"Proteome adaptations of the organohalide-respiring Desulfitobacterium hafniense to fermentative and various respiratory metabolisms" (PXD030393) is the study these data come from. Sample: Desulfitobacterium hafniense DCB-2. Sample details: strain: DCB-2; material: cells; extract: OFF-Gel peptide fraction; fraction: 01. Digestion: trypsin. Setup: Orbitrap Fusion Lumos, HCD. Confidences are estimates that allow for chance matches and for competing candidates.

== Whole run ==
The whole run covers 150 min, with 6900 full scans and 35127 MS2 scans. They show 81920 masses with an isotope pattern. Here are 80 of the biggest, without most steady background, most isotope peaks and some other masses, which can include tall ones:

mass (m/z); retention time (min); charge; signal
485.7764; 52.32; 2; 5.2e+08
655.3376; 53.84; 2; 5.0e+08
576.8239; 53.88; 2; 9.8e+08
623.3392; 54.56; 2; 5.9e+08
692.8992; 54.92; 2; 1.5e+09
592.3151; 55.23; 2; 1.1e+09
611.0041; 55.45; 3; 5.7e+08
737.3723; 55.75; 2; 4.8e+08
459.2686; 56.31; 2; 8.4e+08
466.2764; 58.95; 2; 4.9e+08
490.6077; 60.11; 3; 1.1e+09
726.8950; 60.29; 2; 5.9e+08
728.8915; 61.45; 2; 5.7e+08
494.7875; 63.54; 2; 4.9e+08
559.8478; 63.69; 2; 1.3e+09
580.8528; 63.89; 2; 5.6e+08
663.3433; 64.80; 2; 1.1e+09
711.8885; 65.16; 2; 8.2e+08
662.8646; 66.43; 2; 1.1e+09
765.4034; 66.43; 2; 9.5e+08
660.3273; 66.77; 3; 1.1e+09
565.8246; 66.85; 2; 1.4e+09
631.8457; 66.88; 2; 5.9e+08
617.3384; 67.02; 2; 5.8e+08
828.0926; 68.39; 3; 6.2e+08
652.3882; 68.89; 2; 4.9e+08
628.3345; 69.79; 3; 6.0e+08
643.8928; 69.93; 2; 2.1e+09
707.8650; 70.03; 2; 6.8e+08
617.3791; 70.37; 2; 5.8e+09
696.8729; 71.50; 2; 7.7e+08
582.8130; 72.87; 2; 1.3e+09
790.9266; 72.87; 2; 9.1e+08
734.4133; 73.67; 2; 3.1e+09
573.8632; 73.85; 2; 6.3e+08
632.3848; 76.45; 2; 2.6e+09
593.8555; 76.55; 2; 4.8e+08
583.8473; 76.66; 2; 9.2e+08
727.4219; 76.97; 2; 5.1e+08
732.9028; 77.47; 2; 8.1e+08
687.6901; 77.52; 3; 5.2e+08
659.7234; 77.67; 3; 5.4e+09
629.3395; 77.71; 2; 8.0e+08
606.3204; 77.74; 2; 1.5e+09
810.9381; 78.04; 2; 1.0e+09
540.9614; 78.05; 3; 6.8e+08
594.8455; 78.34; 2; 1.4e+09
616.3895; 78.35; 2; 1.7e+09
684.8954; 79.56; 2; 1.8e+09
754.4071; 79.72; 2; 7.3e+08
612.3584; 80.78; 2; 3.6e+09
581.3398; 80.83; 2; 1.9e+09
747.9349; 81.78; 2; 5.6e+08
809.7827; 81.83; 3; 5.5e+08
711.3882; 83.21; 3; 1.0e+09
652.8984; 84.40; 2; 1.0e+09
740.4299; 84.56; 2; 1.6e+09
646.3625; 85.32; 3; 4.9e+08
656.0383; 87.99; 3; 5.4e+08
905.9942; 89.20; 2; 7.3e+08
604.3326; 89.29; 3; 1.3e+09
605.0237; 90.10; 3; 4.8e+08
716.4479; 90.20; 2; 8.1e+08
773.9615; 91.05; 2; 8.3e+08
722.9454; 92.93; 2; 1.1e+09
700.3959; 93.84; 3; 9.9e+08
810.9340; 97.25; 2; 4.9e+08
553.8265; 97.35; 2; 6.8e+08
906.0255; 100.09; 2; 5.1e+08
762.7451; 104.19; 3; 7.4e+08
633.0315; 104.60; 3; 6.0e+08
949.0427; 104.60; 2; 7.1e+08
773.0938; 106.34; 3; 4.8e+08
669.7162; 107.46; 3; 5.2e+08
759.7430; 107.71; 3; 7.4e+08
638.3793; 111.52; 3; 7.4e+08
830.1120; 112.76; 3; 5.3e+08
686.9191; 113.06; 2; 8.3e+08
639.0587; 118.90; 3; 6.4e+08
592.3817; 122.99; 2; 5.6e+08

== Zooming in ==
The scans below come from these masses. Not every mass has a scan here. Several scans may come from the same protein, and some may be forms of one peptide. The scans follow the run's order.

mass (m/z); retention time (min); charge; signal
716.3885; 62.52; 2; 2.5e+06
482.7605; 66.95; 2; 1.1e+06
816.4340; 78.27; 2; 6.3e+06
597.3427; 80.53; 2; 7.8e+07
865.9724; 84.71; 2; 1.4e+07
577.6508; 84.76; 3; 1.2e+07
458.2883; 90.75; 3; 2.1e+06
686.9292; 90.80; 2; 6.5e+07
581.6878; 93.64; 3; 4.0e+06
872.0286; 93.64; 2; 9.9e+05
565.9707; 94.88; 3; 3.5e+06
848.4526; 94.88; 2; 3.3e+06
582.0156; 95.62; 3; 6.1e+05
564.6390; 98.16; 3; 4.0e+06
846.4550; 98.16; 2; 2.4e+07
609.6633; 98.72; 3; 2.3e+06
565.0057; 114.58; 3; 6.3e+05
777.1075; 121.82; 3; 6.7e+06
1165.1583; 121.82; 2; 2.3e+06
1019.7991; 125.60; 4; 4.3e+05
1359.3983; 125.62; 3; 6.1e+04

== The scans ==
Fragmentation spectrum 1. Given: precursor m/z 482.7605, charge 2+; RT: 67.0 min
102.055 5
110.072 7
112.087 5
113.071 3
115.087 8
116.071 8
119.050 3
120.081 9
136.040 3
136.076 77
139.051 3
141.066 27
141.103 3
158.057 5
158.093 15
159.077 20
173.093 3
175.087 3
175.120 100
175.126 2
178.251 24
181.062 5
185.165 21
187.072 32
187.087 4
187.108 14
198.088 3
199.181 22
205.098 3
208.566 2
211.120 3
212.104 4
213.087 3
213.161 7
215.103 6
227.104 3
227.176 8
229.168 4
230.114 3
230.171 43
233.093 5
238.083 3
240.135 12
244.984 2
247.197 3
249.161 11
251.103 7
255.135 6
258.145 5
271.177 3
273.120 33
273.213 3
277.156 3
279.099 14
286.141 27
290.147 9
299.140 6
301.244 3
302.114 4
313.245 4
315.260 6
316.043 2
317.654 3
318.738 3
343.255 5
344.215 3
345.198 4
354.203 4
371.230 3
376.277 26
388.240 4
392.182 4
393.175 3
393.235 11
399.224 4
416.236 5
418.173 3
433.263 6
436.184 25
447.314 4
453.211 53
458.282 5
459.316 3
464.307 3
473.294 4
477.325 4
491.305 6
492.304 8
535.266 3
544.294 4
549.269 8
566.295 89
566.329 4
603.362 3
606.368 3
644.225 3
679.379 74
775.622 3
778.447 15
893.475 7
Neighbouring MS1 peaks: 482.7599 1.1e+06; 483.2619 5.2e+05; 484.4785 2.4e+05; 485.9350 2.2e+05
Proposed sequence: ADVLIYDR - high, 99%
Source protein: uroporphyrinogen-III C-methyltransferase (Dhaf_3353, B8G2M1)
Fragment annotation:
- imm. R-NH3, 112.087
- imm. Y, 136.076
- y1-NH3, 158.093
- a2, 159.077
- y1, 175.120
- int(VL-CO), 185.165
- b2, 187.072
- int(DV-CO), 187.108
- int(LI-CO), 199.181
- int(VL), 213.161
- int(DV), 215.103
- int(LI), 227.176
- int(IY-CO), 249.161
- int(YD-CO), 251.103
- a3, 258.145
- y2-NH3, 273.120
- int(IY), 277.156
- int(YD), 279.099
- b3, 286.141
- y2, 290.147
- a4, 371.230
- int(IYD), 392.182
- b4, 399.224
- y3-NH3, 436.184
- y3, 453.211
- y4-NH3, 549.269
- y4, 566.295
- y5, 679.379
- y6, 778.447
- y7, 893.475

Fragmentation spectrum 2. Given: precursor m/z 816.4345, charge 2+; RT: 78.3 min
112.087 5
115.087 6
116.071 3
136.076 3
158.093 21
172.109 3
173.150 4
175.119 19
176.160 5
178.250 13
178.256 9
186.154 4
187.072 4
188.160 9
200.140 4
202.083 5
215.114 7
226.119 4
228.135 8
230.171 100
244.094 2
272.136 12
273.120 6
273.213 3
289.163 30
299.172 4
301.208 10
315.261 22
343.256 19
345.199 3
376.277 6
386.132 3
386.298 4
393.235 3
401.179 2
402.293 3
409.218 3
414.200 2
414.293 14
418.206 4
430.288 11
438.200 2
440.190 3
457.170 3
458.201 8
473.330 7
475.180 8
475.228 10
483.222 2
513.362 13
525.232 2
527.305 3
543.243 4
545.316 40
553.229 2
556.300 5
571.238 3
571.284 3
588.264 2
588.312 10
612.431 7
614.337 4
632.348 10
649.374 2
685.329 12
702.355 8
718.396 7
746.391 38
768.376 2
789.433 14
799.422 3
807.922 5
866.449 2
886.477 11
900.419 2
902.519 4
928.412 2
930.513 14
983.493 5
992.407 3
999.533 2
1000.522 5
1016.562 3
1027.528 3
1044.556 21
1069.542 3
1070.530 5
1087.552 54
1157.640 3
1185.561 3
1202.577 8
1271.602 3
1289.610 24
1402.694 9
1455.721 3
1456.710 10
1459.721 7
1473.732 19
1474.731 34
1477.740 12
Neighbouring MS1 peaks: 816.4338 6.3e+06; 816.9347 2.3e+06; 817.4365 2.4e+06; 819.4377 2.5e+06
Proposed sequence: [TMT6plex]-LSDSNALNLGEGGR - high, 99%
Source protein: Inner-membrane translocator (Dhaf_4924, B8G0I2)
Fragment annotation:
- imm. R-NH3, 112.087
- y1-NH3, 158.093
- y1, 175.119
- int(GE), 187.072
- int(LN-CO), 200.140
- int(SN), 202.083
- y2-NH3, 215.114
- int(LN), 228.135
- intact tag, 230.171
- int(GEG), 244.094
- y3-NH3, 272.136
- int(SNA), 273.120
- y3, 289.163
- int(NAL), 299.172
- a1, 315.261
- b1, 343.256
- y4-NH3, 401.179
- a2, 402.293
- int(NLGE), 414.200
- y4, 418.206
- b2, 430.288
- y5-NH3, 458.201
- y5, 475.228
- b3-H2O, 527.305
- b3, 545.316
- y6-NH3, 571.284
- y6, 588.312
- b4-H2O, 614.337
- b4, 632.348
- y7-NH3, 685.329
- y7, 702.355
- a5, 718.396
- b5, 746.391
- b6-H2O, 799.422
- precursor-NH3^2+, 807.922
- y9, 886.477
- a7, 902.519
- b7, 930.513
- y10-NH3, 983.493
- y10, 1000.522
- a8, 1016.562
- b8-NH3, 1027.528
- b8, 1044.556
- y11-H2O, 1069.542
- y11-NH3, 1070.530
- y11, 1087.552
- b9, 1157.640
- y12-NH3, 1185.561
- y12, 1202.577
- y13-H2O, 1271.602
- y13, 1289.610

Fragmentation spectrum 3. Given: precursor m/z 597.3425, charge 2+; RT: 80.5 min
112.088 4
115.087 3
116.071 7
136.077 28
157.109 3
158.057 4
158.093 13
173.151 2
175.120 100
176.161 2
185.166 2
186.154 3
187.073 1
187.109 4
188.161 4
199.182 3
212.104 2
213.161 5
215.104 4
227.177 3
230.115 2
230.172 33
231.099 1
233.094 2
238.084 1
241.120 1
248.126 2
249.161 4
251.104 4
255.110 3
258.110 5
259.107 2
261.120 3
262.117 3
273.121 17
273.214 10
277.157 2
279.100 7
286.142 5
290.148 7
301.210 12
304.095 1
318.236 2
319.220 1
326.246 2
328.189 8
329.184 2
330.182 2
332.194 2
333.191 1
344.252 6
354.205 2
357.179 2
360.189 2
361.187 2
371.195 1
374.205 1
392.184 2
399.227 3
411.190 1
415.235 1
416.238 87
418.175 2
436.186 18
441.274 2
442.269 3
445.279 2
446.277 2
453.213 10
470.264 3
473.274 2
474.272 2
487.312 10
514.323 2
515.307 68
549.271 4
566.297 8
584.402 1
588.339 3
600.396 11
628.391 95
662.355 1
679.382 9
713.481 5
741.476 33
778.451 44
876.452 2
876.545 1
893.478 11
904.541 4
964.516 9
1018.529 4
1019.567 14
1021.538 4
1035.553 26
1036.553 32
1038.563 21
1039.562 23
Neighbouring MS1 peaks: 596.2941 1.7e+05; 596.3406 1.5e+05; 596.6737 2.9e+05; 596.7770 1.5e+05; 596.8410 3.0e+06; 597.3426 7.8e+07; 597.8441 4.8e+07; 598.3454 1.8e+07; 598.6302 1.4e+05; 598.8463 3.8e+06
Compared with scan 1, this peptide measures about 229.16 Da heavier. Recurring here: that scan's y1, y2, y3, y4, y5, y6 and y7. Moved by the same mass: that scan's b2 to 416.238, b3 to 515.307, b4 to 628.391.
Proposed sequence: [TMT6plex]-ADVLIYDR - high, 99%
Source protein: uroporphyrinogen-III C-methyltransferase (Dhaf_3353, B8G2M1)
Fragment annotation:
- imm. R-NH3, 112.088
- imm. Y, 136.077
- y1-H2O, 157.109
- y1-NH3, 158.093
- y1, 175.120
- int(VL-CO), 185.166
- int(DV-CO), 187.109
- int(LI-CO), 199.182
- int(VL), 213.161
- int(DV), 215.104
- int(LI), 227.177
- intact tag, 230.172
- int(IY-CO), 249.161
- int(YD-CO), 251.104
- y2-NH3, 273.121
- a1, 273.214
- int(IY), 277.157
- int(YD), 279.100
- y2, 290.148
- b1, 301.210
- int(VLI), 326.246
- int(DVL), 328.189
- int(IYD), 392.184
- b2, 416.238
- y3-NH3, 436.186
- int(DVLI), 441.274
- y3, 453.213
- a3, 487.312
- b3, 515.307
- y4-NH3, 549.271
- y4, 566.297
- precursor-H2O^2+, 588.339
- a4, 600.396
- b4, 628.391
- y5-NH3, 662.355
- y5, 679.382
- a5, 713.481
- b5, 741.476
- y6, 778.451
- y7-NH3, 876.452
- a6, 876.545
- y7, 893.478
- b6, 904.541
- b7, 1019.567

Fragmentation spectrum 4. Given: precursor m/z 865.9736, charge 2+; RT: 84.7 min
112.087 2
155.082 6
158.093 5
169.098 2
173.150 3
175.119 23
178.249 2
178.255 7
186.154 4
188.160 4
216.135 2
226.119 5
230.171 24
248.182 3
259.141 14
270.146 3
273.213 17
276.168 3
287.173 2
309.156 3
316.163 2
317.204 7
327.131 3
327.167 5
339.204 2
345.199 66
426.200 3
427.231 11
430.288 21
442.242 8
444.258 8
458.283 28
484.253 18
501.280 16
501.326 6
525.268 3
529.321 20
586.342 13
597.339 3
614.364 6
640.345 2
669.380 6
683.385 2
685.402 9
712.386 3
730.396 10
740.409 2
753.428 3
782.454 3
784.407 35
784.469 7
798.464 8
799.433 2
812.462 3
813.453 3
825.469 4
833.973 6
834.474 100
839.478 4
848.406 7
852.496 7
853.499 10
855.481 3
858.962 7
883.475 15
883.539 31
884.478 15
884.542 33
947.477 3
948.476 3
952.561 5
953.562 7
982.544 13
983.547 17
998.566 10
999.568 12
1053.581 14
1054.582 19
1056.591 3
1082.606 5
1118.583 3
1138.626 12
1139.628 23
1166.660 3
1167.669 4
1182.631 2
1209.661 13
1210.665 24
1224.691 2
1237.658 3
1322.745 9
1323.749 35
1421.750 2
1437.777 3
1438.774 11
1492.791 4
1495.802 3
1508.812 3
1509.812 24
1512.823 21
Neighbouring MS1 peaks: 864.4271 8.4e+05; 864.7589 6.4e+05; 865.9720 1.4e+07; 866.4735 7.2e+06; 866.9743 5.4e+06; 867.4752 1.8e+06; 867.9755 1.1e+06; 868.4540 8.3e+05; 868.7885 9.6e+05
Proposed sequence: [TMT6plex]-DLAGM[Oxidation]DVVAIGPATR - high, 99%
Source protein: uroporphyrinogen-III C-methyltransferase (Dhaf_3353, B8G2M1)
Fragment annotation:
- imm. R-NH3, 112.087
- y1-NH3, 158.093
- y1, 175.119
- int(GPA), 226.119
- intact tag, 230.171
- y2-NH3, 259.141
- int(PAT), 270.146
- y2, 276.168
- a1, 317.204
- int(GPAT), 327.167
- int(AIGP), 339.204
- b1, 345.199
- y4-NH3, 427.231
- a2, 430.288
- y4, 444.258
- b2, 458.283
- y5-NH3, 484.253
- y5, 501.280
- a3, 501.326
- b3, 529.321
- b4, 586.342
- y6-NH3, 597.339
- y6, 614.364
- b5-CH4SO, 669.380
- y7, 685.402
- b6-CH4SO, 784.407
- y8, 784.469
- precursor-CH4SO^2+, 833.973
- b6, 848.406
- b7-CH4SO, 883.475
- y9, 883.539
- b7-CH4SO 13C, 884.478
- y9 13C, 884.542
- b7, 947.477
- b7 13C, 948.476
- b8-CH4SO, 982.544
- y10, 998.566
- b9-CH4SO, 1053.581
- y12-CH4SO, 1138.626
- b10-CH4SO, 1166.660
- b10-CH4SO 13C, 1167.669
- y13-CH4SO, 1209.661
- y14-CH4SO, 1322.745
- b13-H2O, 1437.777

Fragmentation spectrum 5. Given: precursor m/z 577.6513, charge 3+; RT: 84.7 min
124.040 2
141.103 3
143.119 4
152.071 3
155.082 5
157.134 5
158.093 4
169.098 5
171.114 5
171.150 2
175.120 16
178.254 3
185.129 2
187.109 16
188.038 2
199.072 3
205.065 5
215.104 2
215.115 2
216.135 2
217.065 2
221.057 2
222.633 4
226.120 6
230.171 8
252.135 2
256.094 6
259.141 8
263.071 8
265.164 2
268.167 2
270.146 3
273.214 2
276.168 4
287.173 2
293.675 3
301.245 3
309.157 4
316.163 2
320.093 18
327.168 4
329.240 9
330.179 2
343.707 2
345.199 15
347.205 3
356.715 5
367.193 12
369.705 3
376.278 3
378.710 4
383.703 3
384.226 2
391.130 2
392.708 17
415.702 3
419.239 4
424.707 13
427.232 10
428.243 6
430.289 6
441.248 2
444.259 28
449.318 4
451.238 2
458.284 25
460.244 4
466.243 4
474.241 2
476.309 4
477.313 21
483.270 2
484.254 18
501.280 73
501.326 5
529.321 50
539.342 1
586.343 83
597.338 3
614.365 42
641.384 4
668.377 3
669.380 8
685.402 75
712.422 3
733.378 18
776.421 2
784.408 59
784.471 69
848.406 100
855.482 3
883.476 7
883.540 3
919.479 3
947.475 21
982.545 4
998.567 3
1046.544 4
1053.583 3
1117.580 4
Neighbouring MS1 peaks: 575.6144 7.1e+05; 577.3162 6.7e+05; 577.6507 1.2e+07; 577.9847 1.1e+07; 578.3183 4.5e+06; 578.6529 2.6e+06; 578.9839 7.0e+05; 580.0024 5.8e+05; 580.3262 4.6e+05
The same neutral mass as scan 4, in a different charge state and at about the same time. Recurring here: scan 4's y2, y4, y5, y6, y7, y8, y9 and y10.
Proposed sequence: [TMT6plex]-DLAGM[Oxidation]DVVAIGPATR - high, 99%
Source protein: uroporphyrinogen-III C-methyltransferase (Dhaf_3353, B8G2M1)
Fragment annotation:
- int(PA-CO), 141.103
- int(VA-CO), 143.119
- int(GP), 155.082
- int(LA-CO), 157.134
- y1-NH3, 158.093
- int(PA), 169.098
- int(VA), 171.114
- y1, 175.120
- int(LA), 185.129
- int(DV-CO), 187.109
- int(GM[Oxidation]), 205.065
- int(DV), 215.104
- y4^2+, 222.633
- int(GPA), 226.120
- intact tag, 230.171
- int(PAT-H2O), 252.135
- y2-NH3, 259.141
- int(M[Oxidation]D), 263.071
- int(IGP), 268.167
- int(PAT), 270.146
- y2, 276.168
- int(GM[Oxidation]D), 320.093
- int(GPAT), 327.168
- y3-NH3, 330.179
- b1, 345.199
- y3, 347.205
- y8-NH3^2+, 384.226
- int(AGM[Oxidation]D), 391.130
- y4-NH3, 427.232
- a2, 430.289
- y4, 444.259
- b2, 458.284
- y5-H2O, 483.270
- y5-NH3, 484.254
- y5, 501.280
- a3, 501.326
- b3, 529.321
- b4, 586.343
- y6-NH3, 597.338
- y6, 614.365
- y7-NH3, 668.377
- b5-CH4SO, 669.380
- y7, 685.402
- b5, 733.378
- b6-CH4SO, 784.408
- y8, 784.471
- b6, 848.406
- b7-CH4SO, 883.476
- y9, 883.540
- a7, 919.479
- b7, 947.475
- b8-CH4SO, 982.545
- y10, 998.567
- b8, 1046.544
- b9-CH4SO, 1053.583
- b9, 1117.580

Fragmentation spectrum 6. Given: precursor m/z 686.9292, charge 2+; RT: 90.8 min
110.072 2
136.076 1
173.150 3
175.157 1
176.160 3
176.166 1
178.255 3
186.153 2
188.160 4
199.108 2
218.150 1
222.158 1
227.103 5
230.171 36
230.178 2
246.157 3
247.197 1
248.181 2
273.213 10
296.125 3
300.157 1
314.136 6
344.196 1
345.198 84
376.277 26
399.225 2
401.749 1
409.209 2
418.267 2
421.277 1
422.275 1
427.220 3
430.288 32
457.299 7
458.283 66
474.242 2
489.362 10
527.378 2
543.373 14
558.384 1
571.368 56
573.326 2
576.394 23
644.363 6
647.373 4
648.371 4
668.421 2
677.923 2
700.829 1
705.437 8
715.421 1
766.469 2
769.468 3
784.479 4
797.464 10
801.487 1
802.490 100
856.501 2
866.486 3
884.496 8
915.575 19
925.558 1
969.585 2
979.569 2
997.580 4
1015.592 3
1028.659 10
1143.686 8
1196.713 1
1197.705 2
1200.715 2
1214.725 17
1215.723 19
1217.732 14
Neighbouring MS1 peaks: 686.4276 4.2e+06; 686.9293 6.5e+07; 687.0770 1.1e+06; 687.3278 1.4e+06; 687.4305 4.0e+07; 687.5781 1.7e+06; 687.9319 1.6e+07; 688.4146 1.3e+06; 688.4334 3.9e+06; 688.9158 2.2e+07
Proposed sequence: [TMT6plex]-DILPESLK[TMT6plex] - high, 99%
Source protein: uroporphyrinogen-III C-methyltransferase (Dhaf_3353, B8G2M1)
Fragment annotation:
- int(PE-CO), 199.108
- int(PE), 227.103
- intact tag, 230.171
- int(PES-H2O), 296.125
- int(PES), 314.136
- b1, 345.198
- y1, 376.277
- y5^2+, 401.749
- int(LPES), 427.220
- a2, 430.288
- b2, 458.283
- y2, 489.362
- a3, 543.373
- y3-H2O, 558.384
- b3, 571.368
- y3, 576.394
- b4, 668.421
- precursor-H2O^2+, 677.923
- y4, 705.437
- a5, 769.468
- y5-H2O, 784.479
- b5, 797.464
- y5, 802.490
- a6, 856.501
- b6-H2O, 866.486
- b6, 884.496
- y6, 915.575
- a7, 969.585
- b7-H2O, 979.569
- b7, 997.580
- y7, 1028.659

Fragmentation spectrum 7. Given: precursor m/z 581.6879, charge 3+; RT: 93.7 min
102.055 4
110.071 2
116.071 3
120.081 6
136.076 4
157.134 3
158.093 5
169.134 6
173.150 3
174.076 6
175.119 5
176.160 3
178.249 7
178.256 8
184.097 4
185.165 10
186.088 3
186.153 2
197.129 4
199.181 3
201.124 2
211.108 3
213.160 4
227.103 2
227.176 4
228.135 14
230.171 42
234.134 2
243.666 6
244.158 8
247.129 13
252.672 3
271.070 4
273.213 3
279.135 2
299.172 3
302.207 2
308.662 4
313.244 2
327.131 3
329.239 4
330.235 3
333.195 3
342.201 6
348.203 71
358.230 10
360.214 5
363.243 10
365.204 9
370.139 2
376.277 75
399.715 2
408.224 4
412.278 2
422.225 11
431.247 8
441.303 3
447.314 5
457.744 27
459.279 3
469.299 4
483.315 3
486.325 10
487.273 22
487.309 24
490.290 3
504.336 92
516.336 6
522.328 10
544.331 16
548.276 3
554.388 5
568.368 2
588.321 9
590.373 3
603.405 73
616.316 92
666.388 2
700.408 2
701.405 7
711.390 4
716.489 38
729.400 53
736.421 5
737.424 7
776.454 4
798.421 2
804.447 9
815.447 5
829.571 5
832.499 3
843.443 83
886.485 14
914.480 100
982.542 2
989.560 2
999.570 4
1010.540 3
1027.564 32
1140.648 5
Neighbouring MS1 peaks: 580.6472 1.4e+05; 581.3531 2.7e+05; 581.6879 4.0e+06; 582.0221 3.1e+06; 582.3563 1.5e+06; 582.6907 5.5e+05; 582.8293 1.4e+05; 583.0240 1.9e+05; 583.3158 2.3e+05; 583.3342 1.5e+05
Proposed sequence: [TMT6plex]-QEEINALLVQK[TMT6plex] - high, 99%
Source protein: uroporphyrinogen-III C-methyltransferase (Dhaf_3353, B8G2M1)
Fragment annotation:
- imm. E, 102.055
- int(NA-CO), 158.093
- int(LV-CO), 185.165
- int(NA), 186.088
- int(LL-CO), 199.181
- int(LV), 213.160
- int(LL), 227.176
- int(IN), 228.135
- intact tag, 230.171
- y2-NH3^2+, 244.158
- y2^2+, 252.672
- int(INA), 299.172
- y3^2+, 302.207
- a1, 330.235
- b1, 358.230
- y1, 376.277
- a2, 459.279
- y2-H2O, 486.325
- b2, 487.273
- y2-NH3, 487.309
- y2, 504.336
- a3, 588.321
- y3, 603.405
- b3, 616.316
- a4, 701.405
- b4-H2O, 711.390
- y4, 716.489
- b4, 729.400
- a5, 815.447
- y5, 829.571
- b5, 843.443
- a6, 886.485
- b6, 914.480
- a7, 999.570
- b7-NH3, 1010.540
- b7, 1027.564
- b8, 1140.648

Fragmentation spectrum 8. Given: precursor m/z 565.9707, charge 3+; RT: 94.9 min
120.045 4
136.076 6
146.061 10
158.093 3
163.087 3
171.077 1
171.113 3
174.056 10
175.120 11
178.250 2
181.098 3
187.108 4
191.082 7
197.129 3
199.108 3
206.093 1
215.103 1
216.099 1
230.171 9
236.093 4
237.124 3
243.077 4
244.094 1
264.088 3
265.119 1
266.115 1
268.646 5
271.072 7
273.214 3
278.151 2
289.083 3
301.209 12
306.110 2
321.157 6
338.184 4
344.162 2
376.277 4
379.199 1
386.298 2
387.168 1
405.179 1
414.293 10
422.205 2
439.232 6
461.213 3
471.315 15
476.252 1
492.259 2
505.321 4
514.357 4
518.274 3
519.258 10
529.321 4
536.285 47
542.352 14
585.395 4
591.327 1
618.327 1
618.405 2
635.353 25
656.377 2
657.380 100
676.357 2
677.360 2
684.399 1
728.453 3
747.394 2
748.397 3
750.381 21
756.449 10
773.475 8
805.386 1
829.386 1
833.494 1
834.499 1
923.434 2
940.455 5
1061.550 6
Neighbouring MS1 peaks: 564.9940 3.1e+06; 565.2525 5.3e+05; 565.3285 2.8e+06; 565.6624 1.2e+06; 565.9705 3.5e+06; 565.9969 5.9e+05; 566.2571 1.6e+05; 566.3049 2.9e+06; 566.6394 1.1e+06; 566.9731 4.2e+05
Proposed sequence: [TMT6plex]-ALGADVW[Trp->Kynurenin]DVPTYR - fairly high, 90%
Source protein: uroporphyrinogen-III C-methyltransferase (Dhaf_3353, B8G2M1)
Fragment annotation:
- imm. Y, 136.076
- y1-NH3, 158.093
- int(LG), 171.113
- y1, 175.120
- int(PT-H2O), 181.098
- int(DV-CO), 187.108
- int(VP), 197.129
- int(PT), 199.108
- int(DV), 215.103
- intact tag, 230.171
- int(TY-CO), 237.124
- int(GAD), 244.094
- int(TY), 265.119
- y4^2+, 268.646
- a1, 273.214
- b1, 301.209
- int(W[Trp->Kynurenin]D), 306.110
- y2-NH3, 321.157
- y2, 338.184
- a2, 386.298
- int(DVW[Trp->Kynurenin]), 405.179
- b2, 414.293
- y3-NH3, 422.205
- y3, 439.232
- b3, 471.315
- a4, 514.357
- y4-H2O, 518.274
- y4-NH3, 519.258
- y4, 536.285
- b4, 542.352
- y5-NH3, 618.327
- y5, 635.353
- b5, 657.380
- a6, 728.453
- y6, 750.381
- b6, 756.449
- y7-NH3, 923.434
- y7, 940.455
- b8, 1061.550

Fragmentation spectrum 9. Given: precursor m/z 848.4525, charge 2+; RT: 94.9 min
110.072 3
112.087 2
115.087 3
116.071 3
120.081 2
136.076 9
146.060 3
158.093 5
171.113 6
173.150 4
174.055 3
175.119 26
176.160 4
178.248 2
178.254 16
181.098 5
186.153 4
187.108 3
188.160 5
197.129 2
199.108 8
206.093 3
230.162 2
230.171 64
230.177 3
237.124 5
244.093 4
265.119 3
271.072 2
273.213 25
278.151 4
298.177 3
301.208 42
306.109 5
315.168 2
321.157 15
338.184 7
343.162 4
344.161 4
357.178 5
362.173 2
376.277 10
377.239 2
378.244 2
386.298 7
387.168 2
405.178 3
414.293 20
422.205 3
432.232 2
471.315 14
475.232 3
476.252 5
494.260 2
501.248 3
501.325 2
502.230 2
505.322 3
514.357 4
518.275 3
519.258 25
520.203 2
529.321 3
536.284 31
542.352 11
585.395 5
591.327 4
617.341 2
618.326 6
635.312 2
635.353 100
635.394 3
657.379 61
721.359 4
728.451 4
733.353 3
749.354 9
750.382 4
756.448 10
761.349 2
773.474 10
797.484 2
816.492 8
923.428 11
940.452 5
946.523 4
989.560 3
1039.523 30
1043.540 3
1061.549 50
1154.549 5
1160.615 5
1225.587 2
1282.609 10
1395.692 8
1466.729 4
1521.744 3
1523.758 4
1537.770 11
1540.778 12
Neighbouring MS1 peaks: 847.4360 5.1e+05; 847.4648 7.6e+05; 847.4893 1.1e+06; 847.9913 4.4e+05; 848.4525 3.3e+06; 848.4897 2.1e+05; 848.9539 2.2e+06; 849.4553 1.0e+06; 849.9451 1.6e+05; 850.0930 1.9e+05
The same neutral mass as scan 8, in a different charge state and at about the same time. The peaks in common include that scan's b6, b8, y1, y2, y4, y5, y6 and y7.
Proposed sequence: [TMT6plex]-ALGADVW[Trp->Kynurenin]DVPTYR - fairly high, 90%
Source protein: uroporphyrinogen-III C-methyltransferase (Dhaf_3353, B8G2M1)
Fragment annotation:
- imm. R-NH3, 112.087
- imm. Y, 136.076
- y1-NH3, 158.093
- int(LG), 171.113
- y1, 175.119
- int(PT-H2O), 181.098
- int(VP), 197.129
- int(PT), 199.108
- intact tag, 230.171
- int(TY-CO), 237.124
- int(GAD), 244.093
- int(TY), 265.119
- a1, 273.213
- int(VPT), 298.177
- b1, 301.208
- int(W[Trp->Kynurenin]D), 306.109
- y2-NH3, 321.157
- y2, 338.184
- int(GADV), 343.162
- int(PTY-H2O), 344.161
- int(LGAD), 357.178
- int(PTY), 362.173
- a2, 386.298
- int(DVW[Trp->Kynurenin]), 405.178
- b2, 414.293
- y3-NH3, 422.205
- b3, 471.315
- int(W[Trp->Kynurenin]DVP), 502.230
- a4, 514.357
- y4-H2O, 518.275
- y4-NH3, 519.258
- int(DVW[Trp->Kynurenin]D), 520.203
- y4, 536.284
- b4, 542.352
- y5-H2O, 617.341
- y5-NH3, 618.326
- y5, 635.353
- b5, 657.379
- a6, 728.451
- y6-NH3, 733.353
- y6, 750.382
- b6, 756.448
- y7-NH3, 923.428
- y7, 940.452
- b7, 946.523
- y8, 1039.523
- b8-H2O, 1043.540
- b8, 1061.549
- y9, 1154.549
- b9, 1160.615
- y10, 1225.587
- y11, 1282.609
- y12, 1395.692

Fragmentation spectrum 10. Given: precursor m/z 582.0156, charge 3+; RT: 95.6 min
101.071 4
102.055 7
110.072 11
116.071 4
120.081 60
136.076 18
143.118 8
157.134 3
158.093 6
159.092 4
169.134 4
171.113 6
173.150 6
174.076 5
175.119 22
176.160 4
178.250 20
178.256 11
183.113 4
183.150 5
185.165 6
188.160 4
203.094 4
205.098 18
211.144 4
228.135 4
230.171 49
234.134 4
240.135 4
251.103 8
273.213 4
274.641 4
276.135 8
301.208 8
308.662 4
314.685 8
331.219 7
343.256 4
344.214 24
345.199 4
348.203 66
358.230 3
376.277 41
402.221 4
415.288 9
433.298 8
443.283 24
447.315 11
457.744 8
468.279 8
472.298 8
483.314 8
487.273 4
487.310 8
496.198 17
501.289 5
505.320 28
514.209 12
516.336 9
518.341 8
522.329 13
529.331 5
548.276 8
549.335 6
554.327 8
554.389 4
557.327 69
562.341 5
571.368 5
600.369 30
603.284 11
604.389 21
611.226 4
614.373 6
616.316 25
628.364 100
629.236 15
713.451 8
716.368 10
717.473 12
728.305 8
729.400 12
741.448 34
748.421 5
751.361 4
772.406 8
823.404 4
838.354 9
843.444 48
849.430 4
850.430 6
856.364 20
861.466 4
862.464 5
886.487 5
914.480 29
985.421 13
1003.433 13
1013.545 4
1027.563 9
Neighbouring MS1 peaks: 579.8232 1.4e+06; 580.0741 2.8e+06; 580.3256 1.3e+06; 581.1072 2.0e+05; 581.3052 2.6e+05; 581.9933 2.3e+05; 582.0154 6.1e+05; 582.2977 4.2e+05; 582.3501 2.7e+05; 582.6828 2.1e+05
Compared with scan 7, this peptide measures about 0.98 Da heavier. Recurring here: scan 7's b1, b2, b3, b4, b5, b6, b7 and y1. Shifted by that mass: that scan's y2 to 505.320, y3 to 604.389, y4 to 717.473.
Proposed sequence: [TMT6plex]-QEEINALLVQ[Deamidated]K[TMT6plex] - high, 99%
Source protein: uroporphyrinogen-III C-methyltransferase (Dhaf_3353, B8G2M1)
Fragment annotation:
- imm. Q, 101.071
- imm. E, 102.055
- intact tag, 230.171
- b1, 358.230
- y1, 376.277
- b2, 487.273
- y2-H2O, 487.310
- y2, 505.320
- y3, 604.389
- b3, 616.316
- y4, 717.473
- b4, 729.400
- b5, 843.444
- a6, 886.487
- b6, 914.480
- b7, 1027.563

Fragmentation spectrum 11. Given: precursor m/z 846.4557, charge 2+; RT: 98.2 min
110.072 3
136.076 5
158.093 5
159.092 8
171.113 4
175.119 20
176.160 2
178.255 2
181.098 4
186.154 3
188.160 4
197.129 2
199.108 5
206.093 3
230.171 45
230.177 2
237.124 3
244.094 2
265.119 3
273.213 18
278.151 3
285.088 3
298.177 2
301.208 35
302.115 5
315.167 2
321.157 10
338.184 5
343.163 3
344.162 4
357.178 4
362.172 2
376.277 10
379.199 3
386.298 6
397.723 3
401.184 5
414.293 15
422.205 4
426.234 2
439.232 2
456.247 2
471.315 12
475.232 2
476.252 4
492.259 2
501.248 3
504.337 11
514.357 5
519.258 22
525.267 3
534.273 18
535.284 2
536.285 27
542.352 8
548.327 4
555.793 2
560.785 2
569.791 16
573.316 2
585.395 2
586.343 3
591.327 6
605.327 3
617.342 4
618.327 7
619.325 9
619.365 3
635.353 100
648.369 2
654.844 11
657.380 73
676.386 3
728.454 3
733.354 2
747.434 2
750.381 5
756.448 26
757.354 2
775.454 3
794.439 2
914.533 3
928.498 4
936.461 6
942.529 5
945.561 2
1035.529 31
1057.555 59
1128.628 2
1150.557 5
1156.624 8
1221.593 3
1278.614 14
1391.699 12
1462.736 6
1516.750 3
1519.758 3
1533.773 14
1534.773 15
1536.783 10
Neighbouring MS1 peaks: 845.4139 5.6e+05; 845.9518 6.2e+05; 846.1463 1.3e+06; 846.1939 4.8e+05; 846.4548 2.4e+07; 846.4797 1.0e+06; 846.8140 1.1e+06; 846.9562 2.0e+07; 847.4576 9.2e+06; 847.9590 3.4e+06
Relative to scan 8, the neutral mass is about 3.99 Da lighter. Shared peaks include scan 8's b5, b6, y1, y2, y3, y4, y5 and y6. Shifted by that mass: scan 8's b8 to 1057.555, y7 to 936.461.
Proposed sequence: [TMT6plex]-ALGADVWDVPTYR - high, 99%
Source protein: uroporphyrinogen-III C-methyltransferase (Dhaf_3353, B8G2M1)
Fragment annotation:
- imm. Y, 136.076
- y1-NH3, 158.093
- imm. W, 159.092
- int(LG), 171.113
- y1, 175.119
- int(PT-H2O), 181.098
- int(VP), 197.129
- int(PT), 199.108
- intact tag, 230.171
- int(TY-CO), 237.124
- int(GAD), 244.094
- int(TY), 265.119
- a1, 273.213
- int(VPT), 298.177
- b1, 301.208
- int(WD), 302.115
- y2-NH3, 321.157
- y2, 338.184
- int(GADV), 343.163
- int(PTY-H2O), 344.162
- int(LGAD), 357.178
- int(PTY), 362.172
- a2, 386.298
- int(DVW), 401.184
- b2, 414.293
- y3-NH3, 422.205
- y3, 439.232
- b3, 471.315
- a4, 514.357
- y4-NH3, 519.258
- y4, 536.285
- b4, 542.352
- y5-H2O, 617.342
- y5-NH3, 618.327
- y5, 635.353
- b5, 657.380
- a6, 728.454
- y6-NH3, 733.354
- y6, 750.381
- b6, 756.448
- a7, 914.533
- y7, 936.461
- b7, 942.529
- y8, 1035.529
- b8, 1057.555
- a9, 1128.628
- y9, 1150.557
- b9, 1156.624
- y10, 1221.593
- y11, 1278.614
- y12, 1391.699

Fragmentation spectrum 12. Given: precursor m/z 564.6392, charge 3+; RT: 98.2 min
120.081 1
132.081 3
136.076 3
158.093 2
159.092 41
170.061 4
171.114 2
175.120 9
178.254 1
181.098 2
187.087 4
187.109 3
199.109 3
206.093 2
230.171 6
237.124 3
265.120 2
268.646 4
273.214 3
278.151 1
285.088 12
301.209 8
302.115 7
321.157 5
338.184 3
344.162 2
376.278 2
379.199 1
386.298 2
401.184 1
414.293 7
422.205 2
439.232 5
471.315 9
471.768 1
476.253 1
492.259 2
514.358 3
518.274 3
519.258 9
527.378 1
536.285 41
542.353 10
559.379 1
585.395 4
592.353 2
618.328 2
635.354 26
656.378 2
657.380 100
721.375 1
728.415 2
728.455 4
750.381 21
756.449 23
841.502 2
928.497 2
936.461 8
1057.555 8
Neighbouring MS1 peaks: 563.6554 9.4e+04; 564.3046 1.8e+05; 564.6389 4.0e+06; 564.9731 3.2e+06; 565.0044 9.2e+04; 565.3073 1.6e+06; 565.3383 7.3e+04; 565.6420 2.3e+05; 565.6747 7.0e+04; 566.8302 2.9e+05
The same neutral mass as scan 11, in a different charge state and at about the same time. Recurring here: that scan's b8, y1, y2, y3, y4, y5, y6 and y7.
Proposed sequence: [TMT6plex]-ALGADVWDVPTYR - high, 99%
Source protein: uroporphyrinogen-III C-methyltransferase (Dhaf_3353, B8G2M1)
Fragment annotation:
- imm. Y, 136.076
- y1-NH3, 158.093
- imm. W, 159.092
- int(LG), 171.114
- y1, 175.120
- int(PT-H2O), 181.098
- int(PT), 199.109
- intact tag, 230.171
- int(TY-CO), 237.124
- int(TY), 265.120
- y4^2+, 268.646
- a1, 273.214
- b1, 301.209
- int(WD), 302.115
- y2-NH3, 321.157
- y2, 338.184
- a2, 386.298
- int(DVW), 401.184
- b2, 414.293
- y3-NH3, 422.205
- y3, 439.232
- b3, 471.315
- a4, 514.358
- y8^2+, 518.274
- y4-NH3, 519.258
- y4, 536.285
- b4, 542.353
- y5-NH3, 618.328
- y5, 635.354
- b5, 657.380
- a6, 728.455
- y6, 750.381
- b6, 756.449
- y7, 936.461
- b8, 1057.555

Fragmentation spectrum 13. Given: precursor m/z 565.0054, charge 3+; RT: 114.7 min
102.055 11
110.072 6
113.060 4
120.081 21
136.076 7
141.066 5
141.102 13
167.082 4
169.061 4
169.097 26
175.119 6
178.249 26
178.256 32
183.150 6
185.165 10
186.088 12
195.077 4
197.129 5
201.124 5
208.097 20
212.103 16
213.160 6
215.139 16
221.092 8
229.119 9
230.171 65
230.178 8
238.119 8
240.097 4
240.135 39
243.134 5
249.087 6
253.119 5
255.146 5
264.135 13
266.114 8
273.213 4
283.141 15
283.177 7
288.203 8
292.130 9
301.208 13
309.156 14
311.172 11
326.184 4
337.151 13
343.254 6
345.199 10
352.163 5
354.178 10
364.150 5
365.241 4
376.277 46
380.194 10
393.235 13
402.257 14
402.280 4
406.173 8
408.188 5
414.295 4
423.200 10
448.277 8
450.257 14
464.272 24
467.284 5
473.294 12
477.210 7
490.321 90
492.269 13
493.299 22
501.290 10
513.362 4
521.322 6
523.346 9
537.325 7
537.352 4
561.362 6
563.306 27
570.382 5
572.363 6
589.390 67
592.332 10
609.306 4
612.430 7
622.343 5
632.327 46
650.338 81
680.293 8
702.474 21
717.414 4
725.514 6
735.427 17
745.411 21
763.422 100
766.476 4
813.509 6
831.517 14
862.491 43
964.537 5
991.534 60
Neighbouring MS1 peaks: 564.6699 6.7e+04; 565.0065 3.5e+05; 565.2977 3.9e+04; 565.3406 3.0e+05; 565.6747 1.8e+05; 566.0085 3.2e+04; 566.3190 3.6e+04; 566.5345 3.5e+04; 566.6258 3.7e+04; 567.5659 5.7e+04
Proposed sequence: [TMT6plex]-DFASLVEIVNK[TMT6plex] - high, 99%
Source protein: PAS modulated sigma54 specific transcriptional regulator, Fis family (Dhaf_2971, B8FYS1)
Fragment annotation:
- imm. E, 102.055
- imm. F, 120.081
- int(LV-CO), 185.165
- int(SL), 201.124
- int(LV), 213.160
- int(EI-CO), 215.139
- int(VE), 229.119
- intact tag, 230.171
- int(EI), 243.134
- b1, 345.199
- y1, 376.277
- a2, 464.272
- y2-NH3, 473.294
- y2, 490.321
- b2, 492.269
- b3, 563.306
- y3-NH3, 572.363
- y3, 589.390
- a4, 622.343
- b4-H2O, 632.327
- b4, 650.338
- y4, 702.474
- a5, 735.427
- b5-H2O, 745.411
- b5, 763.422
- y5-H2O, 813.509
- y5, 831.517
- b6, 862.491
- b7, 991.534

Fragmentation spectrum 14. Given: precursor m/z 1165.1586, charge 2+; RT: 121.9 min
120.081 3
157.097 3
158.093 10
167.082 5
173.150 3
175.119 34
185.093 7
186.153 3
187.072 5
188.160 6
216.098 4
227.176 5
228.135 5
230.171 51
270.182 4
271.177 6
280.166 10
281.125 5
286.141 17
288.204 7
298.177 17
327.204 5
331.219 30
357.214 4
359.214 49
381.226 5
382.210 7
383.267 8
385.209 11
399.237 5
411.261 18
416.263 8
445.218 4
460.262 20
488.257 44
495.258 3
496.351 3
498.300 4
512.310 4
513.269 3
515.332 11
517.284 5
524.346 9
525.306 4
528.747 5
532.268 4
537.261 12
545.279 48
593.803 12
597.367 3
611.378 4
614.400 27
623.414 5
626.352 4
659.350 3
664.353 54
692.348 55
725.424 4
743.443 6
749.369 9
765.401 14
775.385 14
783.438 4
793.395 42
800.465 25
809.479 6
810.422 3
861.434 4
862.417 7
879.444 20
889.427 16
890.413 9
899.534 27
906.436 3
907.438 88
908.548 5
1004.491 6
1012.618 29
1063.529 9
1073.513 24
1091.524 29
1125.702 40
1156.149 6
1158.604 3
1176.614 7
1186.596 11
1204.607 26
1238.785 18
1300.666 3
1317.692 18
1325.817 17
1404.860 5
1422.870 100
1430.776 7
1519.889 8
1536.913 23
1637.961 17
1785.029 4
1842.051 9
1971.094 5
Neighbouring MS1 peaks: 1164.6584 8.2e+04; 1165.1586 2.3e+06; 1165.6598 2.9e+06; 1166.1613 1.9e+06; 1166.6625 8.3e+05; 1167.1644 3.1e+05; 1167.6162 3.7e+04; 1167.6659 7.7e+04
Proposed sequence: [TMT6plex]-EEGFTNPSIIIVGEVVQLR - high, 99%
Source protein: uroporphyrinogen-III C-methyltransferase (Dhaf_3353, B8G2M1)
Fragment annotation:
- imm. F, 120.081
- int(VG), 157.097
- y1-NH3, 158.093
- int(PS-H2O), 167.082
- y1, 175.119
- int(PS), 185.093
- int(EG), 187.072
- int(TN), 216.098
- int(II), 227.176
- int(VQ), 228.135
- intact tag, 230.171
- int(IVG), 270.182
- y2-NH3, 271.177
- int(PSI-H2O), 280.166
- int(VGE), 286.141
- y2, 288.204
- int(PSI), 298.177
- int(VVQ), 327.204
- a1, 331.219
- b1, 359.214
- int(IIVG), 383.267
- int(VGEV), 385.209
- y3-NH3, 399.237
- int(PSII), 411.261
- y3, 416.263
- a2, 460.262
- b2, 488.257
- y4-NH3, 498.300
- y4, 515.332
- a3, 517.284
- int(PSIII), 524.346
- b3, 545.279
- y11-NH3^2+, 611.378
- y5, 614.400
- int(PSIIIV), 623.414
- a4, 664.353
- b4, 692.348
- y6, 743.443
- a5, 765.401
- b5-H2O, 775.385
- y7-NH3, 783.438
- b5, 793.395
- y7, 800.465
- a6, 879.444
- b6-H2O, 889.427
- b6-NH3, 890.413
- y8, 899.534
- b6, 907.438
- b7, 1004.491
- y9, 1012.618
- a8, 1063.529
- b8-H2O, 1073.513
- b8, 1091.524
- y10, 1125.702
- precursor-H2O^2+, 1156.149
- a9, 1176.614
- b9-H2O, 1186.596
- b9, 1204.607
- y11, 1238.785
- b10-NH3, 1300.666
- b10, 1317.692
- y12, 1325.817
- y13-H2O, 1404.860
- y13, 1422.870
- b11, 1430.776
- y14-NH3, 1519.889
- y14, 1536.913
- y15, 1637.961
- y16, 1785.029
- y17, 1842.051
- y18, 1971.094

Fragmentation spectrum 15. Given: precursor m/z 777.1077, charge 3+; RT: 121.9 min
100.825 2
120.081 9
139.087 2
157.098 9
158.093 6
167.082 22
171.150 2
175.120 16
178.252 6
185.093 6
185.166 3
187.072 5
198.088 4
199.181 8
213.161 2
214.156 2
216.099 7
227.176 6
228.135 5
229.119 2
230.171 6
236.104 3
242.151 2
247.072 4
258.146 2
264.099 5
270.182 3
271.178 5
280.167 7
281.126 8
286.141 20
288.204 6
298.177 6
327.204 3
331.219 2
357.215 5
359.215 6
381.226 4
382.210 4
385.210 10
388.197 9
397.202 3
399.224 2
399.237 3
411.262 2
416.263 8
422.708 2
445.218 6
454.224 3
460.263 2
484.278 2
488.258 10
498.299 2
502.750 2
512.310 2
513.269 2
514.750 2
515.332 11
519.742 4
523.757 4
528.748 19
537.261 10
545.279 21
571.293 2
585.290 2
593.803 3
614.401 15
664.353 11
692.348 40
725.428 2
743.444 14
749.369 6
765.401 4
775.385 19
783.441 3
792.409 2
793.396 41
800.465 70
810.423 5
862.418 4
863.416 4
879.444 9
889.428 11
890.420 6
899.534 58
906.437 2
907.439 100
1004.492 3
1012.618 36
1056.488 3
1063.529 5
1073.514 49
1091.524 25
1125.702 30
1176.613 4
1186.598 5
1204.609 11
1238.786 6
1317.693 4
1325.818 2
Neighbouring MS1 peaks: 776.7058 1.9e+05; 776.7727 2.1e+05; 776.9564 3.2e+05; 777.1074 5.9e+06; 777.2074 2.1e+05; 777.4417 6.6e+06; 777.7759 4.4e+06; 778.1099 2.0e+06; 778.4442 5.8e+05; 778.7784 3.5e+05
The same neutral mass as scan 14, in a different charge state and at about the same time. Shared peaks include scan 14's y5, y6, y7, y8, y9, y10, y11 and y12.
Proposed sequence: [TMT6plex]-EEGFTNPSIIIVGEVVQLR - high, 99%
Source protein: uroporphyrinogen-III C-methyltransferase (Dhaf_3353, B8G2M1)
Fragment annotation:
- imm. F, 120.081
- int(VG), 157.098
- y1-NH3, 158.093
- int(PS-H2O), 167.082
- y1, 175.120
- int(PS), 185.093
- int(IV-CO), 185.166
- int(EG), 187.072
- int(TN-H2O), 198.088
- int(II-CO), 199.181
- int(IV), 213.161
- int(QL-CO), 214.156
- int(TN), 216.099
- int(II), 227.176
- int(VQ), 228.135
- int(EV), 229.119
- intact tag, 230.171
- int(QL), 242.151
- int(IVG), 270.182
- y2-NH3, 271.178
- int(PSI-H2O), 280.167
- int(VGE), 286.141
- y2, 288.204
- int(PSI), 298.177
- int(VVQ), 327.204
- a1, 331.219
- b1, 359.215
- int(VGEV), 385.210
- int(IVGE), 399.224
- y3-NH3, 399.237
- int(PSII), 411.262
- y3, 416.263
- a2, 460.263
- b2, 488.258
- y4, 515.332
- b3, 545.279
- y5, 614.401
- a4, 664.353
- b4, 692.348
- y6-H2O, 725.428
- y6, 743.444
- a5, 765.401
- b5-H2O, 775.385
- y7-NH3, 783.441
- b5, 793.396
- y7, 800.465
- a6, 879.444
- b6-H2O, 889.428
- b6-NH3, 890.420
- y8, 899.534
- b6, 907.439
- b7, 1004.492
- y9, 1012.618
- a8, 1063.529
- b8-H2O, 1073.514
- b8, 1091.524
- y10, 1125.702
- a9, 1176.613
- b9-H2O, 1186.598
- b9, 1204.609
- y11, 1238.786
- b10, 1317.693
- y12, 1325.818

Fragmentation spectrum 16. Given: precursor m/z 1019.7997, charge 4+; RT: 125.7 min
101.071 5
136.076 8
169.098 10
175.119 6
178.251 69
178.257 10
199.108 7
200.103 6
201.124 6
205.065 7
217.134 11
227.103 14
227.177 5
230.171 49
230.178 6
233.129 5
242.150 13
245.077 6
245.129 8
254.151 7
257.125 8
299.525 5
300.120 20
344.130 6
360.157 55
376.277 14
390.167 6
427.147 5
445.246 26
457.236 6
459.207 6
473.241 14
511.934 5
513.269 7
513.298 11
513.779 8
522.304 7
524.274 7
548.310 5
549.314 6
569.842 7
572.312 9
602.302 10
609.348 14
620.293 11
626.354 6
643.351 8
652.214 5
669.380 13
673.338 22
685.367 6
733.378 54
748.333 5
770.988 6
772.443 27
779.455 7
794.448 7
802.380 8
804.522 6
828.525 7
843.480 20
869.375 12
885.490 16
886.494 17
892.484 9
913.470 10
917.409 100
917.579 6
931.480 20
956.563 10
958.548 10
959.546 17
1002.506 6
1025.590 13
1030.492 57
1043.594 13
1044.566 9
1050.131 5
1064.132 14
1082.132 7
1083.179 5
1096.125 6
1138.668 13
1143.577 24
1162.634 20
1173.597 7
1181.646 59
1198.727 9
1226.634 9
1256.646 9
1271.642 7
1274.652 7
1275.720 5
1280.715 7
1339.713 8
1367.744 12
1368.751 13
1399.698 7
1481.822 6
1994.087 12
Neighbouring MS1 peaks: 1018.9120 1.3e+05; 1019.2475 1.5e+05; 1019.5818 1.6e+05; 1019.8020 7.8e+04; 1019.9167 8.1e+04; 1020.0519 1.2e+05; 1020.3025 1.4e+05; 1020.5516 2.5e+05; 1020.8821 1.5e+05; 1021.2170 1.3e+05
Proposed sequence: [TMT6plex]-GGEEAEDLLQAGIPFDIVPGVTSAISVPAYAGIPVTHR - fairly high, 90%
Source protein: uroporphyrinogen-III C-methyltransferase (Dhaf_3353, B8G2M1)
Fragment annotation:
- imm. Q, 101.071
- imm. Y, 136.076
- y1, 175.119
- intact tag, 230.171
- int(AGI), 242.150
- int(VPG), 254.151
- int(QAG), 257.125
- int(PFD), 360.157
- int(IPFD), 473.241
- int(PGVTSA), 513.269
- int(PFDIV), 572.312
- b4, 602.302
- y5, 609.348
- b5, 673.338
- y7, 779.455
- b6, 802.380
- b7, 917.409
- b8, 1030.492
- b9, 1143.577
- y11, 1181.646
- b10, 1271.642
- y12, 1280.715
- y13, 1367.744
- y13 13C, 1368.751
- b12, 1399.698

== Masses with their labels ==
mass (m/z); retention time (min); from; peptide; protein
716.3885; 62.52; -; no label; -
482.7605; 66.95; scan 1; ADVLIYDR; uroporphyrinogen-III C-methyltransferase (B8G2M1)
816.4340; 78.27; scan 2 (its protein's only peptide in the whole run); [TMT6plex]-LSDSNALNLGEGGR; Inner-membrane translocator (B8G0I2) (rests on one peptide)
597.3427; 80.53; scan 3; [TMT6plex]-ADVLIYDR; uroporphyrinogen-III C-methyltransferase (B8G2M1)
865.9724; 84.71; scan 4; [TMT6plex]-DLAGM[Oxidation]DVVAIGPATR; uroporphyrinogen-III C-methyltransferase (B8G2M1)
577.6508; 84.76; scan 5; [TMT6plex]-DLAGM[Oxidation]DVVAIGPATR; uroporphyrinogen-III C-methyltransferase (B8G2M1)
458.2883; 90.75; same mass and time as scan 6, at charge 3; [TMT6plex]-DILPESLK[TMT6plex]; uroporphyrinogen-III C-methyltransferase (B8G2M1)
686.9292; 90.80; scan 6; [TMT6plex]-DILPESLK[TMT6plex]; uroporphyrinogen-III C-methyltransferase (B8G2M1)
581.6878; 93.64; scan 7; [TMT6plex]-QEEINALLVQK[TMT6plex]; uroporphyrinogen-III C-methyltransferase (B8G2M1)
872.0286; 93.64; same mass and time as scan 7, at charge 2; [TMT6plex]-QEEINALLVQK[TMT6plex]; uroporphyrinogen-III C-methyltransferase (B8G2M1)
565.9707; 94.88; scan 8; [TMT6plex]-ALGADVW[Trp->Kynurenin]DVPTYR; uroporphyrinogen-III C-methyltransferase (B8G2M1)
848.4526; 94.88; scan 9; [TMT6plex]-ALGADVW[Trp->Kynurenin]DVPTYR; uroporphyrinogen-III C-methyltransferase (B8G2M1)
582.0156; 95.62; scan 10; [TMT6plex]-QEEINALLVQ[Deamidated]K[TMT6plex]; uroporphyrinogen-III C-methyltransferase (B8G2M1)
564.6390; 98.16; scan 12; [TMT6plex]-ALGADVWDVPTYR; uroporphyrinogen-III C-methyltransferase (B8G2M1)
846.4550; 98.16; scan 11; [TMT6plex]-ALGADVWDVPTYR; uroporphyrinogen-III C-methyltransferase (B8G2M1)
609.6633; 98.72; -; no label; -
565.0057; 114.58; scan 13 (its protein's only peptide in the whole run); [TMT6plex]-DFASLVEIVNK[TMT6plex]; PAS modulated sigma54 specific transcriptional regulator, Fis family (B8FYS1) (rests on one peptide)
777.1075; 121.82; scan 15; [TMT6plex]-EEGFTNPSIIIVGEVVQLR; uroporphyrinogen-III C-methyltransferase (B8G2M1)
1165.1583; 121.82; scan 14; [TMT6plex]-EEGFTNPSIIIVGEVVQLR; uroporphyrinogen-III C-methyltransferase (B8G2M1)
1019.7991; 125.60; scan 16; [TMT6plex]-GGEEAEDLLQAGIPFDIVPGVTSAISVPAYAGIPVTHR; uroporphyrinogen-III C-methyltransferase (B8G2M1)
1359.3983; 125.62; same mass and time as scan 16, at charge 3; [TMT6plex]-GGEEAEDLLQAGIPFDIVPGVTSAISVPAYAGIPVTHR; uroporphyrinogen-III C-methyltransferase (B8G2M1)

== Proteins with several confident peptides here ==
- Scans 1, 3, 4, 5, 6, 7, 8, 9, 10, 11, 12, 14, 15 and 16: 7 peptides of uroporphyrinogen-III C-methyltransferase (Dhaf_3353, B8G2M1). These scans cover residues 30-37, 67-77, 98-135, 223-241, 334-348 and 394-414 of its 504 residues.